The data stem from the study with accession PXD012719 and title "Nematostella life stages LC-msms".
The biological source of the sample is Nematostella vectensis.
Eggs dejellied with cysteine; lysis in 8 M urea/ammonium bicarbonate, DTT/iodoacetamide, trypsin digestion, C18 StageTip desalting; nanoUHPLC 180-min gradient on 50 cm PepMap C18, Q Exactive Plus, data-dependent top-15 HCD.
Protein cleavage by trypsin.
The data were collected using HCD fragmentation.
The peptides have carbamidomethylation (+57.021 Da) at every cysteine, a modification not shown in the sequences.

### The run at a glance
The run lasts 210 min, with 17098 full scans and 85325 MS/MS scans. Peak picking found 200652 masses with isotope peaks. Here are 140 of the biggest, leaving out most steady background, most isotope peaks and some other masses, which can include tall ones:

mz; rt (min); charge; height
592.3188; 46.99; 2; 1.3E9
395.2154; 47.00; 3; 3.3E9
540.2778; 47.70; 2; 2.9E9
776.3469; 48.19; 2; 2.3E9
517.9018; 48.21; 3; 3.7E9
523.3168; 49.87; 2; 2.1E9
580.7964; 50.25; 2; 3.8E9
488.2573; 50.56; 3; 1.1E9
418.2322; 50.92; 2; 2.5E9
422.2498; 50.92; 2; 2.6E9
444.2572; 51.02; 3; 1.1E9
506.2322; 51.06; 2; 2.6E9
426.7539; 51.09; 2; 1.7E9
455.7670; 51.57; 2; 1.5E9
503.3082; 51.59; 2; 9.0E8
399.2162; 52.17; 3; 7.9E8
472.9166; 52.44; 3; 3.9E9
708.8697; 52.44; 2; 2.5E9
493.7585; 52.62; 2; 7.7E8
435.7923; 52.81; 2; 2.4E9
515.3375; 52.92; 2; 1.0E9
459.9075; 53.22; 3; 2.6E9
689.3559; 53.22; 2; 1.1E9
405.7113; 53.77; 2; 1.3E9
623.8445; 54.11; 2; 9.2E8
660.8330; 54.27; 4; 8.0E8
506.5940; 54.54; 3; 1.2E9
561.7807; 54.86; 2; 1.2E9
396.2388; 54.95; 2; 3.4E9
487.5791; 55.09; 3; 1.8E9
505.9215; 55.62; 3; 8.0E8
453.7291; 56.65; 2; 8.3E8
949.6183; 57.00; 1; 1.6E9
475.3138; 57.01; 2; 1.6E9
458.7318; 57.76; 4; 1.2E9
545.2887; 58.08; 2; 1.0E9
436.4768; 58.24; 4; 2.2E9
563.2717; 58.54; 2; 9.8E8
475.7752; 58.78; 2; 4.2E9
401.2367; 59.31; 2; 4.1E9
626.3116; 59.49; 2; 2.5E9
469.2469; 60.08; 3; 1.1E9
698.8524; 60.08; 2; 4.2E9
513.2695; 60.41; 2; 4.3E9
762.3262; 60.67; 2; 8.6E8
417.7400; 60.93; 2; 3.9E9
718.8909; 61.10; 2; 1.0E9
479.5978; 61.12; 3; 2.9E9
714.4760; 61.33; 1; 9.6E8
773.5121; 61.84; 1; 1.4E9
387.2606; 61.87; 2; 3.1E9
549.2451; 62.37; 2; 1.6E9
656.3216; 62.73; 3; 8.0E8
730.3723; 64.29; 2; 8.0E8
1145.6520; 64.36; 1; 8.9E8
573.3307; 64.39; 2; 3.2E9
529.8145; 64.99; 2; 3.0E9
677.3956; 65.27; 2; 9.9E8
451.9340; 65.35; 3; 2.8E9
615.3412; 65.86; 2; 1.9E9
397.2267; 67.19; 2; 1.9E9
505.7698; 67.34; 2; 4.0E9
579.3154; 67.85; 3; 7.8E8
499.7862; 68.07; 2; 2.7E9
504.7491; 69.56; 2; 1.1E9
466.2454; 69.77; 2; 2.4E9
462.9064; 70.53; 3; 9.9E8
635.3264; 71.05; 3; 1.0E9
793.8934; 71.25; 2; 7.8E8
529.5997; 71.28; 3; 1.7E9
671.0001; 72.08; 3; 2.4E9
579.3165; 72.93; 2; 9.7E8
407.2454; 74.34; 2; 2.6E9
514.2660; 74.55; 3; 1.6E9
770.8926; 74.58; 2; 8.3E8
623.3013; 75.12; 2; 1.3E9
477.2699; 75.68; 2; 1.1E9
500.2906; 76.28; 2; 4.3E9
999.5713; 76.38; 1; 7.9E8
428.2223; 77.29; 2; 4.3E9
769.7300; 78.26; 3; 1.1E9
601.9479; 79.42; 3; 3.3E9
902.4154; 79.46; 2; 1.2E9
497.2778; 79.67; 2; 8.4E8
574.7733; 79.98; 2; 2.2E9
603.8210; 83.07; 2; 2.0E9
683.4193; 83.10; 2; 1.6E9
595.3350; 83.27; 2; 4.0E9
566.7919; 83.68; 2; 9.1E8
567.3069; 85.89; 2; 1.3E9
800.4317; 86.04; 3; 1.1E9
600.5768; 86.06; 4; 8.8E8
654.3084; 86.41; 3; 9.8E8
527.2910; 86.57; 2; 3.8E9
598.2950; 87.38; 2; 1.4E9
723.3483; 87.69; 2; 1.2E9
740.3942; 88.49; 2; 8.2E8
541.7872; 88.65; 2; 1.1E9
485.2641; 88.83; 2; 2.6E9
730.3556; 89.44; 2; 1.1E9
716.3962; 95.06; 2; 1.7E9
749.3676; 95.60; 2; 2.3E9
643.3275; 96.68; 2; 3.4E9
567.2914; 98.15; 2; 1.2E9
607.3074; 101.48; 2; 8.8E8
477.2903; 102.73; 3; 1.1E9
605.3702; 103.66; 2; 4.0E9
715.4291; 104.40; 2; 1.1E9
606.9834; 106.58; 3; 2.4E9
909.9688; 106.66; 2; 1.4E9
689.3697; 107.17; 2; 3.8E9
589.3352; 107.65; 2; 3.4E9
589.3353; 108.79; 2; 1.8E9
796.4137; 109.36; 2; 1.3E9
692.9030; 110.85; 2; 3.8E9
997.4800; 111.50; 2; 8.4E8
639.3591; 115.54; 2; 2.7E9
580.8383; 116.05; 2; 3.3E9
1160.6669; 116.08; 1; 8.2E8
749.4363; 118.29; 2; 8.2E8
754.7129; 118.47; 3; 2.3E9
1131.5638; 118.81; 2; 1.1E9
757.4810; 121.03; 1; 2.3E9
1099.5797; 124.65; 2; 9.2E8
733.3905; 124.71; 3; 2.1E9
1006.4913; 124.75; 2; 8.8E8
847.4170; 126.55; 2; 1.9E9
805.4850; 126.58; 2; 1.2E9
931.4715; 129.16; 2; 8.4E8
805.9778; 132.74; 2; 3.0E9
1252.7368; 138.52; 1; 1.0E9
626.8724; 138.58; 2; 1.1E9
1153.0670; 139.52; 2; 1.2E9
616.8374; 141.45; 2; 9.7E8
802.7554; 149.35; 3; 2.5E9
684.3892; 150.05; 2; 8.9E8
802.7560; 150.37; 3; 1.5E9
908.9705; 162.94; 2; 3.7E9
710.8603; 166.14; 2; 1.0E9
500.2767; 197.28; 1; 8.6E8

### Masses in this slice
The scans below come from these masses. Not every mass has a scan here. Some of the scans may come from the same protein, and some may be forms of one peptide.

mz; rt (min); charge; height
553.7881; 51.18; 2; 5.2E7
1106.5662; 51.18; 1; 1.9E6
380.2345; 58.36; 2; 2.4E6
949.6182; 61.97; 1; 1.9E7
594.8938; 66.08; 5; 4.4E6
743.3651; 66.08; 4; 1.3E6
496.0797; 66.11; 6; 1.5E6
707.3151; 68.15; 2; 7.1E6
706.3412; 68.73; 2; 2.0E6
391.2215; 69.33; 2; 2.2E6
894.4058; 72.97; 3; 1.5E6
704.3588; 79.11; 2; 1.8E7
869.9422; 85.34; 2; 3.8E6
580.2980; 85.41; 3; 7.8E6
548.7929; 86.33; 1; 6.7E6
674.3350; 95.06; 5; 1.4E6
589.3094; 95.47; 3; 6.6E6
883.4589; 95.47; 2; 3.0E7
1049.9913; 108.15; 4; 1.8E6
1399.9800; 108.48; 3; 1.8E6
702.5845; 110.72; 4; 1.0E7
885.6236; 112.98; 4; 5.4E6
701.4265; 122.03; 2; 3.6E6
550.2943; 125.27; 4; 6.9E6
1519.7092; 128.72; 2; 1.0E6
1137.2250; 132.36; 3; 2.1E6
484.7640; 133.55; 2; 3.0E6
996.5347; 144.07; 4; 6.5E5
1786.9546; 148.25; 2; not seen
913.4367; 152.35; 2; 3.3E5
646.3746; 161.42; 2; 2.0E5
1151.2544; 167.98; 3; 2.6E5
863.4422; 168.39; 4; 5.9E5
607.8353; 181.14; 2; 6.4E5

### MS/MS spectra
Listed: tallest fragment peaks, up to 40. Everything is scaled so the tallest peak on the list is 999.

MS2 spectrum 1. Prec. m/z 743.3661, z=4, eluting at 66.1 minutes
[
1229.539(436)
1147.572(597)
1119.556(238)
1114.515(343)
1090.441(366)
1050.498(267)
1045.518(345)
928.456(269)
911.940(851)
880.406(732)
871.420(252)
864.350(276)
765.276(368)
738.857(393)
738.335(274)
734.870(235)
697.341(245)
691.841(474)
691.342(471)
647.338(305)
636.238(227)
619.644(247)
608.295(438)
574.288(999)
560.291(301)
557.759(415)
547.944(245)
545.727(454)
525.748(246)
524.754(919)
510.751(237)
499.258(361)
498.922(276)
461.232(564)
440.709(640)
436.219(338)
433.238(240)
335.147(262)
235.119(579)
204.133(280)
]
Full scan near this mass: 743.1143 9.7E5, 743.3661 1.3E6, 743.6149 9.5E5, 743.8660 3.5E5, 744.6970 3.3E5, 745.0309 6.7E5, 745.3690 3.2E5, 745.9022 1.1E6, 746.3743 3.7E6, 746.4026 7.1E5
Call: RPSEICHPAVPHLFVDGADSHDVTQGK picked at isotope +1
Confidence: 90%
Protein: Calpain-6 (NEMVEDRAFT_v1g191580, A7SN59)
Interpreted peaks:
204.13 → y2
235.12 → HP internal
433.24 → y4
436.22 → y8++
440.71 → b7++
461.23 → b12+++
498.92 → b13+++
499.26 → b13+++ iso1
524.75 → b9++
547.94 → b14+++
557.76 → y11++
574.29 → b10++
608.30 → y17+++
647.34 → y6
691.34 → b12++
691.84 → b12++ iso1
697.34 → y20+++
738.34 → y14++
738.86 → precursor-NH3++++
871.42 → y8
880.41 → b7
911.94 → y17++
928.46 → b16++
1045.52 → y20++
1114.52 → y11
1147.57 → b10
1229.54 → y12

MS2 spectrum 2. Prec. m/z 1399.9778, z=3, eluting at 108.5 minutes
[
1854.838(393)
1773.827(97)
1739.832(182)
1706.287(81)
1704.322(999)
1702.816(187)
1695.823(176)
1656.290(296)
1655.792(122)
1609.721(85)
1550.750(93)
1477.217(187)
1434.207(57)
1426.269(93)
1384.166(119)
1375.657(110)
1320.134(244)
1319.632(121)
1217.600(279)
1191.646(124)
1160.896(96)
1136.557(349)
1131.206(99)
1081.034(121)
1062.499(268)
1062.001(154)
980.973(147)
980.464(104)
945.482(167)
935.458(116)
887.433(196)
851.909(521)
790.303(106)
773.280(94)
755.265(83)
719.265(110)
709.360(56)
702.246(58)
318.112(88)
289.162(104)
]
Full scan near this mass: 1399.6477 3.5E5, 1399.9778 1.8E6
Call: MDATANDAPPNFSVQGFPTIYWAPANNKENPEKYEGGR picked at isotope +1
Confidence: 70%
Runners-up: MDATANDAPPNFSVQ(+0.98)GFPTIYWAPANNKENPEKYEGGR [20%]
Protein: Protein disulfide-isomerase (NEMVEDRAFT_v1g218982, A7SXD7)
Interpreted peaks under the best match:
289.16 → y3
318.11 → b3
702.25 → b7-NH3
709.36 → y6
719.27 → b7
773.28 → b8-NH3
790.30 → b8
851.91 → y15++
887.43 → y16++
935.46 → y8
980.46 → y17++
980.97 → y17++ iso1
1062.00 → y18++
1062.50 → y18++ iso1
1217.60 → y21++
1319.63 → y23++
1320.13 → y23++ iso1
1655.79 → y29++
1656.29 → y29++ iso1
1695.82 → y30-NH3++
1702.82 → y15
1704.32 → y30++
1739.83 → y31++
1773.83 → y16

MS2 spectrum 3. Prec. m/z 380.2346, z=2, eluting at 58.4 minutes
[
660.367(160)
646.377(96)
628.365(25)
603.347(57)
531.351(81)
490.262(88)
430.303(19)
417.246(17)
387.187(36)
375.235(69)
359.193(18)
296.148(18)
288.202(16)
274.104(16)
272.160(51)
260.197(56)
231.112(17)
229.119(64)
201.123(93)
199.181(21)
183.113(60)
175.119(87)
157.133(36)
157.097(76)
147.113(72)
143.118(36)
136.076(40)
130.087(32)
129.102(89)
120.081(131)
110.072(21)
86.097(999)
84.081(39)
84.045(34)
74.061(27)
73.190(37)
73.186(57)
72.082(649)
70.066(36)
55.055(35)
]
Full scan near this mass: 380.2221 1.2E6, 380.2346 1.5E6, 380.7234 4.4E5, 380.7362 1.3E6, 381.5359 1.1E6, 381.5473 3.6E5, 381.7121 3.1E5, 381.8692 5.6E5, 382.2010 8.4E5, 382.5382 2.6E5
Call: LDTGLIK
Confidence: 99%
Protein: Calpain-6 (NEMVEDRAFT_v1g191580, A7SN59)
Interpreted peaks:
74.06 → imm. T
84.08 → imm. K-NH3
86.10 → imm. L/I
129.10 → y1-H2O
130.09 → y1-NH3
147.11 → y1
201.12 → a2
229.12 → b2
260.20 → y2
272.16 → TGL internal
274.10 → DTG internal
359.19 → a4
387.19 → b4
430.30 → y4
531.35 → y5
628.37 → y6-H2O
646.38 → y6
Likely interfering peptide: VGLDSIR (2+, m/z 380.22): b2 157.10, y1 175.12, y2 288.20, y3 375.24, y4 490.26, y5 603.35, y6 660.37

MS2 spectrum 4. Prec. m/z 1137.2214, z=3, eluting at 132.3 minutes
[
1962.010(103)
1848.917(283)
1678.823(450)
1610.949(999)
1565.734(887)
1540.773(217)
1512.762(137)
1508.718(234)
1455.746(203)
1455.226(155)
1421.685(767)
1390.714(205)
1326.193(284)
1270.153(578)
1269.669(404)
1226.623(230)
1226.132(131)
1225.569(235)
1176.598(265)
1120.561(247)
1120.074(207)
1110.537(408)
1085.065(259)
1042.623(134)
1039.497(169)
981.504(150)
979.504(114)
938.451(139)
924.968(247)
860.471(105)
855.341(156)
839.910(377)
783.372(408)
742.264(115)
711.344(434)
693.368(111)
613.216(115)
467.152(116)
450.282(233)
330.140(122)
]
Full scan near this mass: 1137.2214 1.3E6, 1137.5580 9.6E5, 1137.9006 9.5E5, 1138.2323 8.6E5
Call: SNQGNEELSVINYLGIIGSPVDATNMQDFKR
Confidence: 90%
Protein: Thioredoxin-like protein 1 (NEMVEDRAFT_v1g165919, A7S3A4)
Interpreted peaks:
330.14 → b3
450.28 → y3
613.22 → b6-NH3
693.37 → y5
711.34 → y12++
742.26 → b7-NH3
783.37 → y14++
839.91 → y15++
855.34 → b8-NH3
924.97 → y17++
938.45 → y7
981.50 → y18++
1039.50 → y8
1110.54 → y9
1120.07 → y20++
1176.60 → y21++
1225.57 → y10
1226.13 → y22++
1269.67 → y23++
1326.19 → y24++
1390.71 → y25++
1421.69 → y12
1455.23 → y26++
1508.72 → y13
1540.77 → y28++
1565.73 → y14
1678.82 → y15
1848.92 → y17
1962.01 → y18

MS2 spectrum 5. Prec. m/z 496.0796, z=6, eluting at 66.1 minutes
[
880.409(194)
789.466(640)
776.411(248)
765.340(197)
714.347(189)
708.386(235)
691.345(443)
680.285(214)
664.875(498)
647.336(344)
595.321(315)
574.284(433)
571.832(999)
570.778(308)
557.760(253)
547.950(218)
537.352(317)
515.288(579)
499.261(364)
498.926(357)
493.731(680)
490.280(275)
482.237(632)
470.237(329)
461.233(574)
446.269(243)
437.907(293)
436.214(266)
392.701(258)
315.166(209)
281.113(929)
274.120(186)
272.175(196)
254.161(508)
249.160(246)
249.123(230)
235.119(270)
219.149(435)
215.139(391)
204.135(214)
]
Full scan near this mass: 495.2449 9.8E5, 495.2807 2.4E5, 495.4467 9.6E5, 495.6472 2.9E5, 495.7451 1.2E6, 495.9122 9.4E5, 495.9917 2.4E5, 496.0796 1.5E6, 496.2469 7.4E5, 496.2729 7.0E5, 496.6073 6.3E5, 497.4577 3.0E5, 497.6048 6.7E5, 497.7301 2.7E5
Call: RPSEICHPAVPHLFVDGADSHDVTQGK picked at isotope +2
Confidence: 99%
Protein: Calpain-6 (NEMVEDRAFT_v1g191580, A7SN59)
Interpreted peaks:
204.14 → y2
254.16 → b2
315.17 → y3-NH3
392.70 → y7++
436.21 → y8++
461.23 → b12+++
470.24 → b4
493.73 → y9++
498.93 → b13+++
499.26 → b13+++ iso1
515.29 → y5-NH3
547.95 → b14+++
557.76 → y11++
574.28 → b10++
647.34 → y6
691.35 → b12++
880.41 → b7

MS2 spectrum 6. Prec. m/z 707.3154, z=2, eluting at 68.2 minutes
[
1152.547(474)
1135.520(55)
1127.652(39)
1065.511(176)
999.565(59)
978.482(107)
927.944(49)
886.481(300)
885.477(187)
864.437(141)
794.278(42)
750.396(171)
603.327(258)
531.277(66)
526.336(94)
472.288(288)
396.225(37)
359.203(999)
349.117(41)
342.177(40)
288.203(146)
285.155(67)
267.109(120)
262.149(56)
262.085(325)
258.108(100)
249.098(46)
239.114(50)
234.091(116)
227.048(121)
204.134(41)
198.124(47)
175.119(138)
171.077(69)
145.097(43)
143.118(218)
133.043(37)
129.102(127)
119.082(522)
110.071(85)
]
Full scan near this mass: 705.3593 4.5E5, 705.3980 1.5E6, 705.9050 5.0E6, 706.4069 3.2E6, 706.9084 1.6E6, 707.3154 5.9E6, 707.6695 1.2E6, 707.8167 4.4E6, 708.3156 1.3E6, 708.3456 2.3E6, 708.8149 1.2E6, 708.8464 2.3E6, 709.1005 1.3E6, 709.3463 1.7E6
Call: TCSSNNFMLPSR
Confidence: 99%
Protein: Group XV phospholipase A2 (NEMVEDRAFT_v1g192479, A7SQQ2)
Interpreted peaks:
133.04 → imm. C(cam)
175.12 → y1
234.09 → a2
262.09 → b2
262.15 → y2
342.18 → y3-NH3
349.12 → b3
359.20 → y3
472.29 → y4
603.33 → y5
750.40 → y6
794.28 → b7-NH3
864.44 → y7
978.48 → y8
1065.51 → y9
1135.52 → y10-NH3
1152.55 → y10

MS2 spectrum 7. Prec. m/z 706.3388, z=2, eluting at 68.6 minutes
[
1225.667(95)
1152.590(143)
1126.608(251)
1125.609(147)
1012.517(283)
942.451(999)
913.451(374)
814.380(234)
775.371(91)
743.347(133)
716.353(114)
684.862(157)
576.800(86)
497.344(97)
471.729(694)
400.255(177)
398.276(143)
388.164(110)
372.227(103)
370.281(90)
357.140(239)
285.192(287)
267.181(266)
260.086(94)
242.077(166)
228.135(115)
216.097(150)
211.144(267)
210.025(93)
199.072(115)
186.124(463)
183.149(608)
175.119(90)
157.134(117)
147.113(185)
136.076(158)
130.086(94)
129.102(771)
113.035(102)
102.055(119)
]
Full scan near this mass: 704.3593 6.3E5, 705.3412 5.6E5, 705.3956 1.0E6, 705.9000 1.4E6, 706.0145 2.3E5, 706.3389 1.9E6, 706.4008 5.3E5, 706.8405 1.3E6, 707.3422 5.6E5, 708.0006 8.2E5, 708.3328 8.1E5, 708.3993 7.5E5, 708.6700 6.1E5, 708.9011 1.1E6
Call: (+43.01)-SEPLPESNDGPVK
Confidence: 85%
Protein: Protein disulfide-isomerase (NEMVEDRAFT_v1g218982, A7SXD7)
Interpreted peaks:
102.06 → imm. E
129.10 → y1-H2O
130.09 → y1-NH3
147.11 → y1
242.08 → b2-H2O
260.09 → b2
357.14 → b3
400.26 → y4
471.73 → y9++
576.80 → y11++
716.35 → y7
942.45 → y9
1152.59 → y11

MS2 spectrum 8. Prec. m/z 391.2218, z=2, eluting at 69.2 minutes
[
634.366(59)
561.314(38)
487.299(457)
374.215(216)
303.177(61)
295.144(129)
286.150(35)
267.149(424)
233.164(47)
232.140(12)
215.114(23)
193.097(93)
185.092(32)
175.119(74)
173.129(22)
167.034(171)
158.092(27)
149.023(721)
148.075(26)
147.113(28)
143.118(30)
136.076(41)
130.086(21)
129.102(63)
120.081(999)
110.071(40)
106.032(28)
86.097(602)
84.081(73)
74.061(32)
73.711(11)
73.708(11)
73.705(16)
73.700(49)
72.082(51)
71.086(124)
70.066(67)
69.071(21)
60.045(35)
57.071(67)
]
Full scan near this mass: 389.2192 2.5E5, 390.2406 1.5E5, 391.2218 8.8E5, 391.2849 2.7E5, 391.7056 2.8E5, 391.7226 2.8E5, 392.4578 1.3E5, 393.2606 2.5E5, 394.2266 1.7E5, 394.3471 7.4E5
Call: FFLAAGR
Confidence: 99%
Protein: Calpain-6 (NEMVEDRAFT_v1g191580, A7SN59)
Interpreted peaks:
86.10 → imm. L/I
120.08 → imm. F
158.09 → y1-NH3
175.12 → y1
215.11 → y2-NH3
232.14 → y2
267.15 → a2
286.15 → y3-NH3
295.14 → b2
303.18 → y3
374.22 → y4
487.30 → y5
634.37 → y6

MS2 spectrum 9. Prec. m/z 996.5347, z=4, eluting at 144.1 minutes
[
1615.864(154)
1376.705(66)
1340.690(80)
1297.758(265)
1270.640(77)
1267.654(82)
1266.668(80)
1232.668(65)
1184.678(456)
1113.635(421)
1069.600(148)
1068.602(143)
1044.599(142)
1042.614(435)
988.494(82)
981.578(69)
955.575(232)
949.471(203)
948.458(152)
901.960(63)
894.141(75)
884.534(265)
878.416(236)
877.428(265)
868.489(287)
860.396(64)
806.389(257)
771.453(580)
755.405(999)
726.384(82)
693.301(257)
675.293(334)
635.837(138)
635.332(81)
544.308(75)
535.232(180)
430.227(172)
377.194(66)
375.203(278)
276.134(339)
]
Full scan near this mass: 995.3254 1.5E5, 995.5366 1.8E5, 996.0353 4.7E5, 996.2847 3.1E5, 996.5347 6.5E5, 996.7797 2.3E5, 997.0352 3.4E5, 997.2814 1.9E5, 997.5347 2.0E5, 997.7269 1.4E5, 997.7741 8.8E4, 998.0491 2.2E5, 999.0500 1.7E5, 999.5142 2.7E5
Call: NHLTKVSFAAAELSFWTAIKTSQFAYSLLPNSGPVGK picked at isotope +2
Confidence: 80%
Runners-up: N(+0.98)HLTKVSFAAAELSFWTAIKTSQFAYSLLPNSGPVGK picked at isotope +1 [10%]
Protein: Uncharacterized protein (NEMVEDRAFT_v1g240344, A7RS81)
Interpreted peaks under the best match:
544.31 → y6
635.33 → b12++
635.84 → b12++ iso1
726.38 → b14-H2O++
755.41 → y8
868.49 → y9
901.96 → b16++
981.58 → y10
1068.60 → y11
1069.60 → y11 iso1
1266.67 → b23++

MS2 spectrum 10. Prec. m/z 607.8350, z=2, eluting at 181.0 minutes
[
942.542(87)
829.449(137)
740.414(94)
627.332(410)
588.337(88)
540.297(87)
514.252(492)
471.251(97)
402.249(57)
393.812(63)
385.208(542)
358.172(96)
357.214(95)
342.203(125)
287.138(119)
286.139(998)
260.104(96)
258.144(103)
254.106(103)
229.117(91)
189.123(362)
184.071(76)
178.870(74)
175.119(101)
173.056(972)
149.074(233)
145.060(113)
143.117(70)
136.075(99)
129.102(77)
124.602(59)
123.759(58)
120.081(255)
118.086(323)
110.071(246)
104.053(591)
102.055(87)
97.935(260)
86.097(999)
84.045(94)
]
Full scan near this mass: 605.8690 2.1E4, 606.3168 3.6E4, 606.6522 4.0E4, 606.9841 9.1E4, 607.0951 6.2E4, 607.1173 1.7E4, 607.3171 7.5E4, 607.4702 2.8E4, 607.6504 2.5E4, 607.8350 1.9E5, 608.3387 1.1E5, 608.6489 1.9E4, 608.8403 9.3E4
Call: (+43.01)-ELVEIISGAAAV
Confidence: 90%
Protein: ATP synthase subunit gamma (NEMVEDRAFT_v1g239595, A7RNI6)
Interpreted peaks:
84.05 → imm. E-H2O
86.10 → imm. L/I
102.06 → imm. E
118.09 → y1
145.06 → a1
173.06 → b1
189.12 → y2
229.12 → VE internal
258.14 → a2
286.14 → b2
342.20 → LVE internal
357.21 → a3
385.21 → b3
514.25 → b4
588.34 → y7
627.33 → b5
740.41 → b6

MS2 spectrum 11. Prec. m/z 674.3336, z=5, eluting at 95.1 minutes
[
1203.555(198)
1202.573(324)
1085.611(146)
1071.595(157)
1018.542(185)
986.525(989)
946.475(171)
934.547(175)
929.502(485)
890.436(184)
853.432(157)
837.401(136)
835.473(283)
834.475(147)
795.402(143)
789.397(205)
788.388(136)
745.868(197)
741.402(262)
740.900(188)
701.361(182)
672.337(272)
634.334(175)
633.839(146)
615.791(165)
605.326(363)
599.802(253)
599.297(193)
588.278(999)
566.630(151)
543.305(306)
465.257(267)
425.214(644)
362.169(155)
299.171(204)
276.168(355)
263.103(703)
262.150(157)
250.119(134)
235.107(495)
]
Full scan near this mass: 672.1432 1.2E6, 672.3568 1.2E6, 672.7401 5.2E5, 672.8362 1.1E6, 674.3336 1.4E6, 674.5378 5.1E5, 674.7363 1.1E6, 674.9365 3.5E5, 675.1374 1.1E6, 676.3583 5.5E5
Call: LKAECEKNEQLFVDSVFKPETSSLYYSR
Confidence: 90%
Protein: Calpain-6 (NEMVEDRAFT_v1g191580, A7SN59)
Interpreted peaks:
262.15 → y2
362.17 → FVD internal
425.21 → y3
588.28 → y4
615.79 → b10++
672.34 → b11++
701.36 → y5
745.87 → b12++
788.39 → y6
795.40 → b13++
1202.57 → y10

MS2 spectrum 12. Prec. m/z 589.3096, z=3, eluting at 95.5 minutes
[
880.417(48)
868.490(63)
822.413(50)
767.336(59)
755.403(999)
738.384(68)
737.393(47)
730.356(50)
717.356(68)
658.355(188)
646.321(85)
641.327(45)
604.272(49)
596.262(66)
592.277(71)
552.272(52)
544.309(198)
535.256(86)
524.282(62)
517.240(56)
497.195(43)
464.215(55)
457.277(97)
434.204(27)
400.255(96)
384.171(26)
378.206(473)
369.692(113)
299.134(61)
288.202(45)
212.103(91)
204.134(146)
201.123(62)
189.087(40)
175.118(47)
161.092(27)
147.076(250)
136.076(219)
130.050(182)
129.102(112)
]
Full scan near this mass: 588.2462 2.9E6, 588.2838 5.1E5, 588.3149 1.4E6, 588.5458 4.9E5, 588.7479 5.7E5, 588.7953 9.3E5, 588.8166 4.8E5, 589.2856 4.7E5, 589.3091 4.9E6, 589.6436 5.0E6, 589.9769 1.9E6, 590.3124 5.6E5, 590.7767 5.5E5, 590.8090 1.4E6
Call: TSQFAYSLLPNSGPVGK
Confidence: 99%
Protein: Uncharacterized protein (NEMVEDRAFT_v1g240344, A7RS81)
Interpreted peaks:
129.10 → y1-H2O
136.08 → imm. Y
161.09 → a2
189.09 → b2
201.12 → SL internal
204.13 → y2
212.10 → PN internal
299.13 → b3-H2O
369.69 → y8-NH3++
378.21 → y8++
400.26 → y4
434.20 → SQFA internal
457.28 → y5
464.22 → b4
517.24 → b5-H2O
535.26 → b5
544.31 → y6
641.33 → y7-NH3
658.36 → y7
737.39 → y8-H2O
738.38 → y8-NH3
755.40 → y8
767.34 → b7-H2O
868.49 → y9
880.42 → b8-H2O

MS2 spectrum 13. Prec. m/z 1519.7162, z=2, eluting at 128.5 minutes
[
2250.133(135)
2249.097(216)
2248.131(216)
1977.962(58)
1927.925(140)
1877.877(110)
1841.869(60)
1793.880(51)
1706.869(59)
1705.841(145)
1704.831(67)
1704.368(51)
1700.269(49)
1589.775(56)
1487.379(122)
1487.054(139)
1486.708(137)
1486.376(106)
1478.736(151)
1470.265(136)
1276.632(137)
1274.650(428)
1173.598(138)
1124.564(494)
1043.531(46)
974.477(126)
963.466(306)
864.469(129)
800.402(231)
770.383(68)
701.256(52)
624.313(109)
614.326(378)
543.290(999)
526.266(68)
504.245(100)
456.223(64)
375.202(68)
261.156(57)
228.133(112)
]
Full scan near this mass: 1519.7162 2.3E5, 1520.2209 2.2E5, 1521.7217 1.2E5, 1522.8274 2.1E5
Call: MDATANDAPPNFSVQGFPTIYWAPANNK picked at isotope +1
Confidence: 90%
Protein: Protein disulfide-isomerase (NEMVEDRAFT_v1g218982, A7SXD7)
Interpreted peaks:
228.13 → VQ internal
261.16 → y2
375.20 → y3
456.22 → PPNF internal
526.27 → y5-NH3
543.29 → y5
614.33 → y6
701.26 → b7-H2O
800.40 → y7
963.47 → y8
1124.56 → y20++
1274.65 → y11
1478.74 → y13
1589.78 → y14-NH3
1705.84 → y15
2248.13 → y20

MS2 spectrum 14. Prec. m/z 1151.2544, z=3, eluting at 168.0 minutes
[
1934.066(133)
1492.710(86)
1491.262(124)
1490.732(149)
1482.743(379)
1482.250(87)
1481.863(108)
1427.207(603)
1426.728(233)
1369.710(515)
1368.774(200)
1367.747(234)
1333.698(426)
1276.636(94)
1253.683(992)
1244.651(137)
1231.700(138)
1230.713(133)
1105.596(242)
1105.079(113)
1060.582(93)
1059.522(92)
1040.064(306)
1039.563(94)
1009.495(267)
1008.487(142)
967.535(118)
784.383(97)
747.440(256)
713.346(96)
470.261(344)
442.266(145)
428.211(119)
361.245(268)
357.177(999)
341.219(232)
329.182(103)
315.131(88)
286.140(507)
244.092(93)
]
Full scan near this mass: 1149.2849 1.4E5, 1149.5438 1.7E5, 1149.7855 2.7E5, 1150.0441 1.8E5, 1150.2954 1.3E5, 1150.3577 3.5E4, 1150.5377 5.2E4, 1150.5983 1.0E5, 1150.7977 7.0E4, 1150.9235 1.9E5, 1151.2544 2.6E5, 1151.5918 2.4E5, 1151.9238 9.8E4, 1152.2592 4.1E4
Call: GLDAIQDACPSLMGSPEQVIHGIAEITWVLTK picked at isotope +2
Confidence: 90%
Protein: Uncharacterized protein (NEMVEDRAFT_v1g240344, A7RS81)
Interpreted peaks:
244.09 → QD internal
286.14 → b3
315.13 → QDA internal
329.18 → a4
341.22 → QVI internal
357.18 → b4
361.25 → y3
428.21 → DAIQ internal
442.27 → a5
470.26 → b5
713.35 → b7
747.44 → y6
784.38 → b8
967.54 → y17++
1039.56 → y19++
1040.06 → y19++ iso1
1105.08 → y20++
1230.71 → y11
1244.65 → y23-H2O++
1253.68 → y23++
1333.70 → y24++
1367.75 → y12
1426.73 → y26++
1482.25 → y27-NH3++
1482.74 → y27-NH3++ iso1
1490.73 → y27++
1934.07 → y17

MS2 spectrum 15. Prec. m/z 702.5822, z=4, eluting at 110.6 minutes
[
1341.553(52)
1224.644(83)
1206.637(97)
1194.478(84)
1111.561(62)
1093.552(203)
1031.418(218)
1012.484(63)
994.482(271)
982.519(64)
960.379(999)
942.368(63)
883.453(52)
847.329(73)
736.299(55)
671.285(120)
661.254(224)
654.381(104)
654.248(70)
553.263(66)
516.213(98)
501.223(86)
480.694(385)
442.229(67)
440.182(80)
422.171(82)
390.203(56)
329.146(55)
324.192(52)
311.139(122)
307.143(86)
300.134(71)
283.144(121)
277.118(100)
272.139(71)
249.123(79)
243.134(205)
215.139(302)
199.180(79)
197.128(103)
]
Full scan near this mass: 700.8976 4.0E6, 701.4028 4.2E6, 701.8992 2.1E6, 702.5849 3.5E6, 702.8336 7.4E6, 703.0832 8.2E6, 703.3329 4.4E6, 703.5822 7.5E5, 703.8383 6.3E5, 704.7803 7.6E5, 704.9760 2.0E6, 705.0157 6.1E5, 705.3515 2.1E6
Call: EIVNDPTKDVLIEFYAP(+15.99)WCGHCK
Confidence: 70%
Runners-up: EIVNDPTKDVLIEFYAPW(+15.99)CGHCK [15%]
Protein: Protein disulfide-isomerase (NEMVEDRAFT_v1g218982, A7SXD7)
Interpreted peaks under the best match:
215.14 → a2
243.13 → b2
249.12 → EF-CO internal
272.14 → P(+15.99)W-CO internal
277.12 → EF internal
283.14 → FY-CO internal
300.13 → P(+15.99)W internal
307.14 → y2
311.14 → FY internal
324.19 → b3-H2O
329.15 → VND internal
390.20 → IEF internal
422.17 → EFY-H2O internal
440.18 → EFY internal
442.23 → IVND internal
480.69 → y7++
501.22 → y4
516.21 → y8++
553.26 → b5-H2O
654.25 → P(+15.99)WCGH internal
654.38 → PTKDVL internal
661.25 → y5
847.33 → y6
960.38 → y7
994.48 → b9-H2O
1012.48 → b9
1031.42 → y8
1093.55 → b10-H2O
1111.56 → b10
1194.48 → y9
1206.64 → b11-H2O
1224.64 → b11
1341.55 → y10

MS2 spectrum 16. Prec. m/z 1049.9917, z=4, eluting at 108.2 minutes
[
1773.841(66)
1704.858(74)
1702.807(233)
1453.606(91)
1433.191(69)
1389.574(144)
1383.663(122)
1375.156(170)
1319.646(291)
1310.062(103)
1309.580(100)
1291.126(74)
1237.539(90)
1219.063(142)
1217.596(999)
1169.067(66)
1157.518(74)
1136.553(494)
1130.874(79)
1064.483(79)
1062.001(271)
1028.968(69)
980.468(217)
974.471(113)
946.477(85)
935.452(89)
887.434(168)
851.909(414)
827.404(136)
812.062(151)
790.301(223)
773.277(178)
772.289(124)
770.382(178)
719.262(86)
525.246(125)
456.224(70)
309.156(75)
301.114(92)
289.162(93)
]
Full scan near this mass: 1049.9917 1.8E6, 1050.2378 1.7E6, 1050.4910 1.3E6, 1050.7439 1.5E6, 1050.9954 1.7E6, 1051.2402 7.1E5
Call: MDATANDAPPNFSVQGFPTIYWAPANNKENPEKYEGGR
Confidence: 90%
Protein: Protein disulfide-isomerase (NEMVEDRAFT_v1g218982, A7SXD7)
Interpreted peaks:
289.16 → y3
301.11 → AND internal
309.16 → PPN internal
456.22 → PPNF internal
719.26 → b7
772.29 → b8-H2O
773.28 → b8-NH3
790.30 → b8
812.06 → y21+++
851.91 → y15++
887.43 → y16++
935.45 → y8
980.47 → y17++
1062.00 → y18++
1136.55 → y30+++
1169.07 → y20++
1217.60 → y21++
1291.13 → y22++
1319.65 → y23++
1375.16 → y24-NH3++
1383.66 → y24++
1433.19 → y25++
1702.81 → y15
1773.84 → y16

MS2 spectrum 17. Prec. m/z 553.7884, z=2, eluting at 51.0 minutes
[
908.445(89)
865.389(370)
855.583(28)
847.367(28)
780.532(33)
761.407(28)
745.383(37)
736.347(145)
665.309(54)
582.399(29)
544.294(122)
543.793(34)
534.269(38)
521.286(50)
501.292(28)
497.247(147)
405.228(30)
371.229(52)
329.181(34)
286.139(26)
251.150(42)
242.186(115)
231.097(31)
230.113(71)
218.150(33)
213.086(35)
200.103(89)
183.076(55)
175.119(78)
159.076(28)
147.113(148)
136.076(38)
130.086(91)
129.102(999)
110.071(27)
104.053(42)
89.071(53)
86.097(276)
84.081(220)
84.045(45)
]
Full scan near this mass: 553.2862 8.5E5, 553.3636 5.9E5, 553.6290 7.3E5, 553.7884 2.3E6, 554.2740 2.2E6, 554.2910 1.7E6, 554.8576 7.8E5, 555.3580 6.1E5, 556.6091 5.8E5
Call: LKEAMEVMR
Confidence: 99%
Protein: Uncharacterized protein (NEMVEDRAFT_v1g240344, A7RS81)
Interpreted peaks:
84.05 → imm. E-H2O
84.08 → imm. K-NH3
86.10 → imm. L/I
104.05 → imm. M
175.12 → y1
242.19 → b2
329.18 → KEA internal
371.23 → b3
405.23 → y3
497.25 → y8++
534.27 → y4
665.31 → y5
736.35 → y6
865.39 → y7

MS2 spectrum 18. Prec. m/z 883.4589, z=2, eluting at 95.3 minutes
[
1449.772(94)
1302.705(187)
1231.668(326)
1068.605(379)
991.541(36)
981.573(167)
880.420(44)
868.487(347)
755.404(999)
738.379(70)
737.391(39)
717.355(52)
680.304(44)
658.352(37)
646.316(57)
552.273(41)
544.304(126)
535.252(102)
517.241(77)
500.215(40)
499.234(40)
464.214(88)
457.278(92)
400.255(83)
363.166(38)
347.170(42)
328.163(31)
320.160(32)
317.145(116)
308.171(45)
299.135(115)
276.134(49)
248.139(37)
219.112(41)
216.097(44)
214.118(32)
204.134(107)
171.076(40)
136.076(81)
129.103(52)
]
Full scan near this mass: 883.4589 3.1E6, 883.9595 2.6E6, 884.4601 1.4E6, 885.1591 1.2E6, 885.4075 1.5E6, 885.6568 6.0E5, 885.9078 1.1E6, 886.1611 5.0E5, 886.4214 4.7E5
Same neutral mass as scan 12, at another charge and at about the same time. The peaks in common include scan 12's b5, y2, y4, y5, y6, y7, y8 and y9.
Call: TSQFAYSLLPNSGPVGK
Confidence: 99%
Protein: Uncharacterized protein (NEMVEDRAFT_v1g240344, A7RS81)
Interpreted peaks:
129.10 → y1-H2O
136.08 → imm. Y
171.08 → b2-H2O
204.13 → y2
216.10 → SQ internal
219.11 → FA internal
248.14 → QF-CO internal
276.13 → QF internal
299.14 → b3-H2O
317.15 → b3
347.17 → QFA internal
363.17 → SQF internal
400.26 → y4
457.28 → y5
464.21 → b4
517.24 → b5-H2O
535.25 → b5
544.30 → y6
658.35 → y7
680.30 → b6-H2O
737.39 → y8-H2O
738.38 → y8-NH3
755.40 → y8
868.49 → y9
880.42 → b8-H2O
981.57 → y10
1068.61 → y11
1231.67 → y12
1302.71 → y13
1449.77 → y14

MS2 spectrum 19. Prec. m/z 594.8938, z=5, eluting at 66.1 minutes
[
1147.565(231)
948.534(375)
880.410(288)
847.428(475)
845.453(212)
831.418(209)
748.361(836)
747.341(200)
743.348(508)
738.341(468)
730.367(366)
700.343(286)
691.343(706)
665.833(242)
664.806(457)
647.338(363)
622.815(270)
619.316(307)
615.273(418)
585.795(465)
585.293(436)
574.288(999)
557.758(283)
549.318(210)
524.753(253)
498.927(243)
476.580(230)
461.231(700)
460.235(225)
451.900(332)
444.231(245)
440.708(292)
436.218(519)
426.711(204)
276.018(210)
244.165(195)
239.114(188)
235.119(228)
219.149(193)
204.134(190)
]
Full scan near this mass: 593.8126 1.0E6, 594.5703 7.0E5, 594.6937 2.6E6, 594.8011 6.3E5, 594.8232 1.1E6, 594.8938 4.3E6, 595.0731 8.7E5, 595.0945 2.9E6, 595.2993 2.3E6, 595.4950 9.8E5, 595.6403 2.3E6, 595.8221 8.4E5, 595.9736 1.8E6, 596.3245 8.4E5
Call: RPSEICHPAVPHLFVDGADSHDVTQGK picked at isotope +1
Confidence: 99%
Protein: Calpain-6 (NEMVEDRAFT_v1g191580, A7SN59)
Interpreted peaks:
204.13 → y2
235.12 → HP internal
436.22 → y8++
440.71 → b7++
461.23 → b12+++
498.93 → b13+++
524.75 → b9++
557.76 → y11++
574.29 → b10++
615.27 → y12++
619.32 → b16+++
622.82 → b11++
647.34 → y6
664.81 → y13++
691.34 → b12++
700.34 → b19+++
738.34 → y14++
743.35 → b6
880.41 → b7
1147.57 → b10

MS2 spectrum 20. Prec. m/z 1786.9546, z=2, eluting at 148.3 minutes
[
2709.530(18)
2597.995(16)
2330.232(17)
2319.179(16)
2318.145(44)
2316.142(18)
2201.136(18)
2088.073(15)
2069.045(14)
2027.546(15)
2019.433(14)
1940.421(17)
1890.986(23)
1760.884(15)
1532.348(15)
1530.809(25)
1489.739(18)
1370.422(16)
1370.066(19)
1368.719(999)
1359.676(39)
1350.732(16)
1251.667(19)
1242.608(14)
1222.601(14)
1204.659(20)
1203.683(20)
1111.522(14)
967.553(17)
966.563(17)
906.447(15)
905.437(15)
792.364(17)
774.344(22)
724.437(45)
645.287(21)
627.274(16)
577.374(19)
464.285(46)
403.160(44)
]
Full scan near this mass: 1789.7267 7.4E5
Call: unassigned

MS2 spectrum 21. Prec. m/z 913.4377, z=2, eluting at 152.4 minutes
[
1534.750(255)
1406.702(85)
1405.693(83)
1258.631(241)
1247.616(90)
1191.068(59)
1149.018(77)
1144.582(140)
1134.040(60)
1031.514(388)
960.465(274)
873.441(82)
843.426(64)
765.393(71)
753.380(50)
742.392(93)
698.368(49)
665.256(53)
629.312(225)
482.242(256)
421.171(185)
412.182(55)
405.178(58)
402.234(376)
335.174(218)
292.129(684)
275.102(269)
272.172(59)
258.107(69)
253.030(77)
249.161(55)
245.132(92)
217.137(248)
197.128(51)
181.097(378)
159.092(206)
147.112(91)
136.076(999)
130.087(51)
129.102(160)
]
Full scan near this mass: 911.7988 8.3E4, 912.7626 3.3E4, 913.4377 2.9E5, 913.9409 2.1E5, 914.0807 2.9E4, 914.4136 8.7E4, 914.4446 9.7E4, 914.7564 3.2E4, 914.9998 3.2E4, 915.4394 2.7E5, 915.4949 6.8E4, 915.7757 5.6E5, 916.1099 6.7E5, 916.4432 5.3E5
Call: YQEFNLASMLFFGMK
Confidence: 99%
Protein: ATP synthase subunit gamma (NEMVEDRAFT_v1g239595, A7RNI6)
Interpreted peaks:
129.10 → y1-H2O
130.09 → y1-NH3
136.08 → imm. Y
147.11 → y1
217.14 → ML-CO internal
245.13 → ML internal
258.11 → QE internal
275.10 → b2-NH3
292.13 → b2
335.17 → y3
405.18 → QEF internal
421.17 → b3
482.24 → y4
629.31 → y5
665.26 → b5-NH3
742.39 → y6
873.44 → y7
960.47 → y8
1031.51 → y9
1144.58 → y10
1258.63 → y11
1405.69 → y12
1406.70 → y12 iso1
1534.75 → y13

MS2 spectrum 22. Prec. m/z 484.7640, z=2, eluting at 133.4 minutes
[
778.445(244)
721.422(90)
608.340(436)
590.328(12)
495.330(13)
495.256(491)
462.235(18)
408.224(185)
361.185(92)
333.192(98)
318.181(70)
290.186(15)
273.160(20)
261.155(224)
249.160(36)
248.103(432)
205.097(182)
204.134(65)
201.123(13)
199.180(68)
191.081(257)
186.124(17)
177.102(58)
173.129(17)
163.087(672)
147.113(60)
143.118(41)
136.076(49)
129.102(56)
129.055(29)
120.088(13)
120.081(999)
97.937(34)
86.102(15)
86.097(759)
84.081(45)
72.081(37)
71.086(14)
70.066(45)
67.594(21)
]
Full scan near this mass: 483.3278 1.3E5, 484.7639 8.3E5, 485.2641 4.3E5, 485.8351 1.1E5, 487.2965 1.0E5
Call: unknown

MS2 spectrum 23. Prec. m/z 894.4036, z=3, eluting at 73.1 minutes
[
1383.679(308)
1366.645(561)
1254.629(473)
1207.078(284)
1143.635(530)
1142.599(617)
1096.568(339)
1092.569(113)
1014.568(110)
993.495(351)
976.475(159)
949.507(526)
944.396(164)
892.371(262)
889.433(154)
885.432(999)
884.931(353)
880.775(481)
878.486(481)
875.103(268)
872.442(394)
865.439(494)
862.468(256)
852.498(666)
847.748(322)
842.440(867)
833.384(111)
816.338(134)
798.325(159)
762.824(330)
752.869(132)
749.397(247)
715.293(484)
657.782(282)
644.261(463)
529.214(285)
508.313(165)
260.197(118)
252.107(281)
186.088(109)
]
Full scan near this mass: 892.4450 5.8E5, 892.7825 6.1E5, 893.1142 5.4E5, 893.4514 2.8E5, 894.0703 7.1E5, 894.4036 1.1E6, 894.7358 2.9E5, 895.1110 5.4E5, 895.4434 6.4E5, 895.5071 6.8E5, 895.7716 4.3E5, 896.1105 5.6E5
Call: HNYNWTQGQNAGGCVQNQDTFLK picked at isotope +1
Confidence: 98%
Protein: Calpain-6 (NEMVEDRAFT_v1g191580, A7SN59)
Interpreted peaks:
186.09 → AGG internal
252.11 → b2
260.20 → y2
508.31 → y4
529.21 → b4
657.78 → b11++
715.29 → b5
798.33 → b6-H2O
816.34 → b6
865.44 → y7
944.40 → b7
976.48 → y8-NH3
993.50 → y8
1092.57 → y9
1366.65 → y12

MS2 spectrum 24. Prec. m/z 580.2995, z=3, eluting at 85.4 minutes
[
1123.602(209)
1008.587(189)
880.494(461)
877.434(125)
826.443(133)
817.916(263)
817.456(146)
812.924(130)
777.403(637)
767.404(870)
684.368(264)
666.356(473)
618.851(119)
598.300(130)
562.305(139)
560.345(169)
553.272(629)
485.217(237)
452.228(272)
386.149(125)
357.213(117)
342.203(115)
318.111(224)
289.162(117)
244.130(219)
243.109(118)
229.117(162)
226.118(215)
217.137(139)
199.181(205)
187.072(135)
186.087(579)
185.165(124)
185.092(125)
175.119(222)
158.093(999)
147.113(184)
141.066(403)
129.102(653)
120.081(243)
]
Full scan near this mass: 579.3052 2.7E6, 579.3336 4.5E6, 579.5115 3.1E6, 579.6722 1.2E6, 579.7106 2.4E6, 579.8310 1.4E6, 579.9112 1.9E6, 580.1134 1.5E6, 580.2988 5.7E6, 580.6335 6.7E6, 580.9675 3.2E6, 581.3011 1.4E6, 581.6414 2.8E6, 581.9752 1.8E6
Call: NAGEMIDKLTLTYNR
Confidence: 99%
Protein: ATP synthase subunit gamma (NEMVEDRAFT_v1g239595, A7RNI6)
Interpreted peaks:
158.09 → a2
175.12 → y1
186.09 → b2
187.07 → GE internal
229.12 → ID internal
243.11 → b3
244.13 → DK internal
289.16 → y2
318.11 → GEM internal
357.21 → IDK internal
452.23 → y3
553.27 → y4
562.31 → y9++
618.85 → y10++
666.36 → y5
684.37 → y11++
767.40 → y6
777.40 → y13++
812.92 → y14++
880.49 → y7
1008.59 → y8
1123.60 → y9

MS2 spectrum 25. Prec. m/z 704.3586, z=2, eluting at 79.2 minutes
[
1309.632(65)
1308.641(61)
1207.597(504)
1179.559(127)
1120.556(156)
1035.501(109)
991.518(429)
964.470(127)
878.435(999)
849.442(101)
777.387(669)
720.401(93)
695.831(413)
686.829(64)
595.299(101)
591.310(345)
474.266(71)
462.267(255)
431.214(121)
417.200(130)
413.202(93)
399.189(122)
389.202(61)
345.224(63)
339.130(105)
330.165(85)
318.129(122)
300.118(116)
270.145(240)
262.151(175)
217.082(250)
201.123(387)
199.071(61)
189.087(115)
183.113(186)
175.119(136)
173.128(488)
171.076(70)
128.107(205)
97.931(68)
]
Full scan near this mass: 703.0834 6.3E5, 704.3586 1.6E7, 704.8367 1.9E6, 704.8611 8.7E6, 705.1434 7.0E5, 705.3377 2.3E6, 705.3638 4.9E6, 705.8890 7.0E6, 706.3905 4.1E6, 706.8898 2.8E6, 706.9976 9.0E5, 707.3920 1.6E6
Call: VTSELTWETVSR
Confidence: 99%
Protein: Uncharacterized protein (NEMVEDRAFT_v1g240344, A7RS81)
Interpreted peaks:
171.08 → TS-H2O internal
173.13 → a2
175.12 → y1
183.11 → b2-H2O
189.09 → TS internal
199.07 → SE-H2O internal
201.12 → b2
217.08 → SE internal
262.15 → y2
270.15 → b3-H2O
300.12 → TSE-H2O internal
318.13 → TSE internal
330.17 → SEL internal
389.20 → y6++
399.19 → b4-H2O
417.20 → b4
431.21 → y7-NH3++
462.27 → y4
591.31 → y5
595.30 → y10-H2O++
777.39 → y6
878.44 → y7
991.52 → y8
1120.56 → y9
1207.60 → y10
1308.64 → y11

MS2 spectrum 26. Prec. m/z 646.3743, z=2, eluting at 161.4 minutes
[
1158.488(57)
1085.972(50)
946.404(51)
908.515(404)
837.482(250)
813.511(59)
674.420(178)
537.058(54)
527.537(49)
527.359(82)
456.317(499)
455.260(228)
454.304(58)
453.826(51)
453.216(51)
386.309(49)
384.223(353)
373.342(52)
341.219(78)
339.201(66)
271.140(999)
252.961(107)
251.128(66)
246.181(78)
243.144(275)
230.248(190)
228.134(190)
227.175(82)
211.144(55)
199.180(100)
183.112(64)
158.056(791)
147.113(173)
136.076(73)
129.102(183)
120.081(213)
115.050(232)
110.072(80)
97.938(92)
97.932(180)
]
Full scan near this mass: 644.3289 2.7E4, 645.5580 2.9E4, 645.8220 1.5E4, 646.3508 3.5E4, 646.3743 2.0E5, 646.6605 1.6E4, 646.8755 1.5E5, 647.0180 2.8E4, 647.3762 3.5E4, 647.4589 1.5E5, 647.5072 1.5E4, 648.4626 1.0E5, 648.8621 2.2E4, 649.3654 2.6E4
Call: (+43.01)-NLIAYFAPLVK
Confidence: 90%
Protein: Group XV phospholipase A2 (NEMVEDRAFT_v1g192479, A7SQQ2)
Interpreted peaks:
120.08 → imm. F
129.10 → y1-H2O
136.08 → imm. Y
147.11 → y1
158.06 → b1
199.18 → LI-CO internal
211.14 → PL internal
227.18 → LI internal
243.14 → a2
246.18 → y2
271.14 → b2
384.22 → b3
453.22 → AYFA internal
455.26 → b4
456.32 → y4
527.36 → y5
674.42 → y6
837.48 → y7
908.52 → y8

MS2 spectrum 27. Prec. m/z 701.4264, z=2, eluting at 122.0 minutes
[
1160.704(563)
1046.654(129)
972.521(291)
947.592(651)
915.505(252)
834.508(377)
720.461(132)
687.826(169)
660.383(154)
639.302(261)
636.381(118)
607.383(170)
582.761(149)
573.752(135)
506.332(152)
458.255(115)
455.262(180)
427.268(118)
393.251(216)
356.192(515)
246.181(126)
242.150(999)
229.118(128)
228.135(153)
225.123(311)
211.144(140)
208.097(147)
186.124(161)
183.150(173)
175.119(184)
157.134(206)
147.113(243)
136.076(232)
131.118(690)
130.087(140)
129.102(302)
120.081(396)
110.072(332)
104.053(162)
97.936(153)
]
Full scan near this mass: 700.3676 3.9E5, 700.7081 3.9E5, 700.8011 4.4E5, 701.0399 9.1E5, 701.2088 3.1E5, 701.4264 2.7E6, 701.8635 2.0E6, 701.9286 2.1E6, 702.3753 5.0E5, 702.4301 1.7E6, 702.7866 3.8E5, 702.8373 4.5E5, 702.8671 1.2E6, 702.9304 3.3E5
Call: LQNVLNLTLFVK
Confidence: 99%
Protein: Thioredoxin-like protein 1 (NEMVEDRAFT_v1g165919, A7S3A4)
Interpreted peaks:
120.08 → imm. F
129.10 → y1-H2O
130.09 → y1-NH3
147.11 → y1
225.12 → b2-NH3
228.14 → LN internal
242.15 → b2
246.18 → y2
356.19 → b3
393.25 → y3
427.27 → a4
455.26 → b4
506.33 → y4
607.38 → y5
720.46 → y6
834.51 → y7
947.59 → y8
1046.65 → y9
1160.70 → y10

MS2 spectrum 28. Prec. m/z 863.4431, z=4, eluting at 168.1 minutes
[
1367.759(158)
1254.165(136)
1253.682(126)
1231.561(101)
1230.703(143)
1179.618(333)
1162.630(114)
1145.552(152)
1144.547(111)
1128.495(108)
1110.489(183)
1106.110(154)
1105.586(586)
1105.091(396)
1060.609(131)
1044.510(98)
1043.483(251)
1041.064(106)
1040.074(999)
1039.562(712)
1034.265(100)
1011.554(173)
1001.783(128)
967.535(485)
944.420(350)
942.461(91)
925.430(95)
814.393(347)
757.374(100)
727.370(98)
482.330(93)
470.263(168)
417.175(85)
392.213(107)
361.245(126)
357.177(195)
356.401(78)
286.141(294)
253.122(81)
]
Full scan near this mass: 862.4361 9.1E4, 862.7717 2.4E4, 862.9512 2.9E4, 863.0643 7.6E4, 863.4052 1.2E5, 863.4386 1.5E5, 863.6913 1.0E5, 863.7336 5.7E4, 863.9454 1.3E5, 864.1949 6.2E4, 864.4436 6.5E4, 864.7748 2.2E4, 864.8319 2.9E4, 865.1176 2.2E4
Call: GLDAIQDACPSLMGSPEQVIHGIAEITWVLTK picked at isotope +1
Confidence: 90%
Protein: Uncharacterized protein (NEMVEDRAFT_v1g240344, A7RS81)
Interpreted peaks:
286.14 → b3
357.18 → b4
361.25 → y3
470.26 → b5
944.42 → b9
967.54 → y17++
1039.56 → y19++
1060.61 → y9
1105.09 → y20++
1105.59 → y20++ iso1
1110.49 → b11-H2O
1128.50 → b11
1230.70 → y11
1253.68 → y23++
1367.76 → y12

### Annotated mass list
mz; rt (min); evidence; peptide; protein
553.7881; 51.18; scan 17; LKEAMEVMR; Uncharacterized protein (A7RS81)
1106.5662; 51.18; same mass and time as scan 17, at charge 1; LKEAMEVMR; Uncharacterized protein (A7RS81)
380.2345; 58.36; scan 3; LDTGLIK; Calpain-6 (A7SN59)
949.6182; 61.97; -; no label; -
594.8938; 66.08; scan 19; RPSEICHPAVPHLFVDGADSHDVTQGK picked at isotope +1; Calpain-6 (A7SN59)
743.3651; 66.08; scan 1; RPSEICHPAVPHLFVDGADSHDVTQGK picked at isotope +1; Calpain-6 (A7SN59)
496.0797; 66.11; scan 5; RPSEICHPAVPHLFVDGADSHDVTQGK picked at isotope +2; Calpain-6 (A7SN59)
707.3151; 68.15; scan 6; TCSSNNFMLPSR; Group XV phospholipase A2 (A7SQQ2)
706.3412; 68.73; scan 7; (+43.01)-SEPLPESNDGPVK; Protein disulfide-isomerase (A7SXD7)
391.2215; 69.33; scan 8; FFLAAGR; Calpain-6 (A7SN59)
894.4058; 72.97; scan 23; HNYNWTQGQNAGGCVQNQDTFLK picked at isotope +1; Calpain-6 (A7SN59)
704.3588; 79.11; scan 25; VTSELTWETVSR; Uncharacterized protein (A7RS81)
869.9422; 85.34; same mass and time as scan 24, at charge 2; NAGEMIDKLTLTYNR; ATP synthase subunit gamma (A7RNI6)
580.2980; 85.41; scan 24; NAGEMIDKLTLTYNR; ATP synthase subunit gamma (A7RNI6)
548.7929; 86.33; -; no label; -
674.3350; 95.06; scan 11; LKAECEKNEQLFVDSVFKPETSSLYYSR; Calpain-6 (A7SN59)
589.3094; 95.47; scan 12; TSQFAYSLLPNSGPVGK; Uncharacterized protein (A7RS81)
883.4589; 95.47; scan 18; TSQFAYSLLPNSGPVGK; Uncharacterized protein (A7RS81)
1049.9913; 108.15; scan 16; MDATANDAPPNFSVQGFPTIYWAPANNKENPEKYEGGR; Protein disulfide-isomerase (A7SXD7)
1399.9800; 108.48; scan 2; MDATANDAPPNFSVQGFPTIYWAPANNKENPEKYEGGR picked at isotope +1 (uncertain); Protein disulfide-isomerase (A7SXD7)
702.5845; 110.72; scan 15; EIVNDPTKDVLIEFYAP(+15.99)WCGHCK (site uncertain); Protein disulfide-isomerase (A7SXD7)
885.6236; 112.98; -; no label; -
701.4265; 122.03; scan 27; LQNVLNLTLFVK; Thioredoxin-like protein 1 (A7S3A4)
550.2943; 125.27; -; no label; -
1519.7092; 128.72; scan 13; MDATANDAPPNFSVQGFPTIYWAPANNK picked at isotope +1; Protein disulfide-isomerase (A7SXD7)
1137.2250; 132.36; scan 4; SNQGNEELSVINYLGIIGSPVDATNMQDFKR; Thioredoxin-like protein 1 (A7S3A4)
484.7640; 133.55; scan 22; no label; -
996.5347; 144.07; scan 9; NHLTKVSFAAAELSFWTAIKTSQFAYSLLPNSGPVGK picked at isotope +2 (uncertain); Uncharacterized protein (A7RS81)
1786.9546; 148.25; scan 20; no label; -
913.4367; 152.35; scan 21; YQEFNLASMLFFGMK; ATP synthase subunit gamma (A7RNI6)
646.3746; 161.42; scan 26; (+43.01)-NLIAYFAPLVK; Group XV phospholipase A2 (A7SQQ2)
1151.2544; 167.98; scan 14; GLDAIQDACPSLMGSPEQVIHGIAEITWVLTK picked at isotope +2; Uncharacterized protein (A7RS81)
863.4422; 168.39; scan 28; GLDAIQDACPSLMGSPEQVIHGIAEITWVLTK picked at isotope +1; Uncharacterized protein (A7RS81)
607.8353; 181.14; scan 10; (+43.01)-ELVEIISGAAAV; ATP synthase subunit gamma (A7RNI6)

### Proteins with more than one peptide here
- Scans 1, 3, 5, 8, 11, 19 and 23: 5 peptides of Calpain-6 (NEMVEDRAFT_v1g191580, A7SN59). These scans cover residues 15-42, 53-79, 246-252, 362-384 and 459-465 of its 645 residues.
- Scans 2, 7, 13, 15 and 16: 4 peptides of Protein disulfide-isomerase (NEMVEDRAFT_v1g218982, A7SXD7). These scans cover residues 352-364, 373-395 and 419-456 of its 487 residues.
- Scans 4 and 27: 2 peptides of Thioredoxin-like protein 1 (NEMVEDRAFT_v1g165919, A7S3A4). These scans cover residues 242-284 of its 293 residues.
- Scans 6 and 26: 2 peptides of Group XV phospholipase A2 (NEMVEDRAFT_v1g192479, A7SQQ2). These scans cover residues 127-137 and 257-268 of its 410 residues.
- Scans 9, 12, 14, 17, 18, 25 and 28: 5 peptides of Uncharacterized protein (NEMVEDRAFT_v1g240344, A7RS81). These scans cover residues 55-91, 110-141, 146-157 and 383-391 of its 483 residues.
- Scans 10, 21 and 24: 3 peptides of ATP synthase subunit gamma (NEMVEDRAFT_v1g239595, A7RNI6). These scans cover residues 227-241, 261-275 and 284-295 of its 295 residues.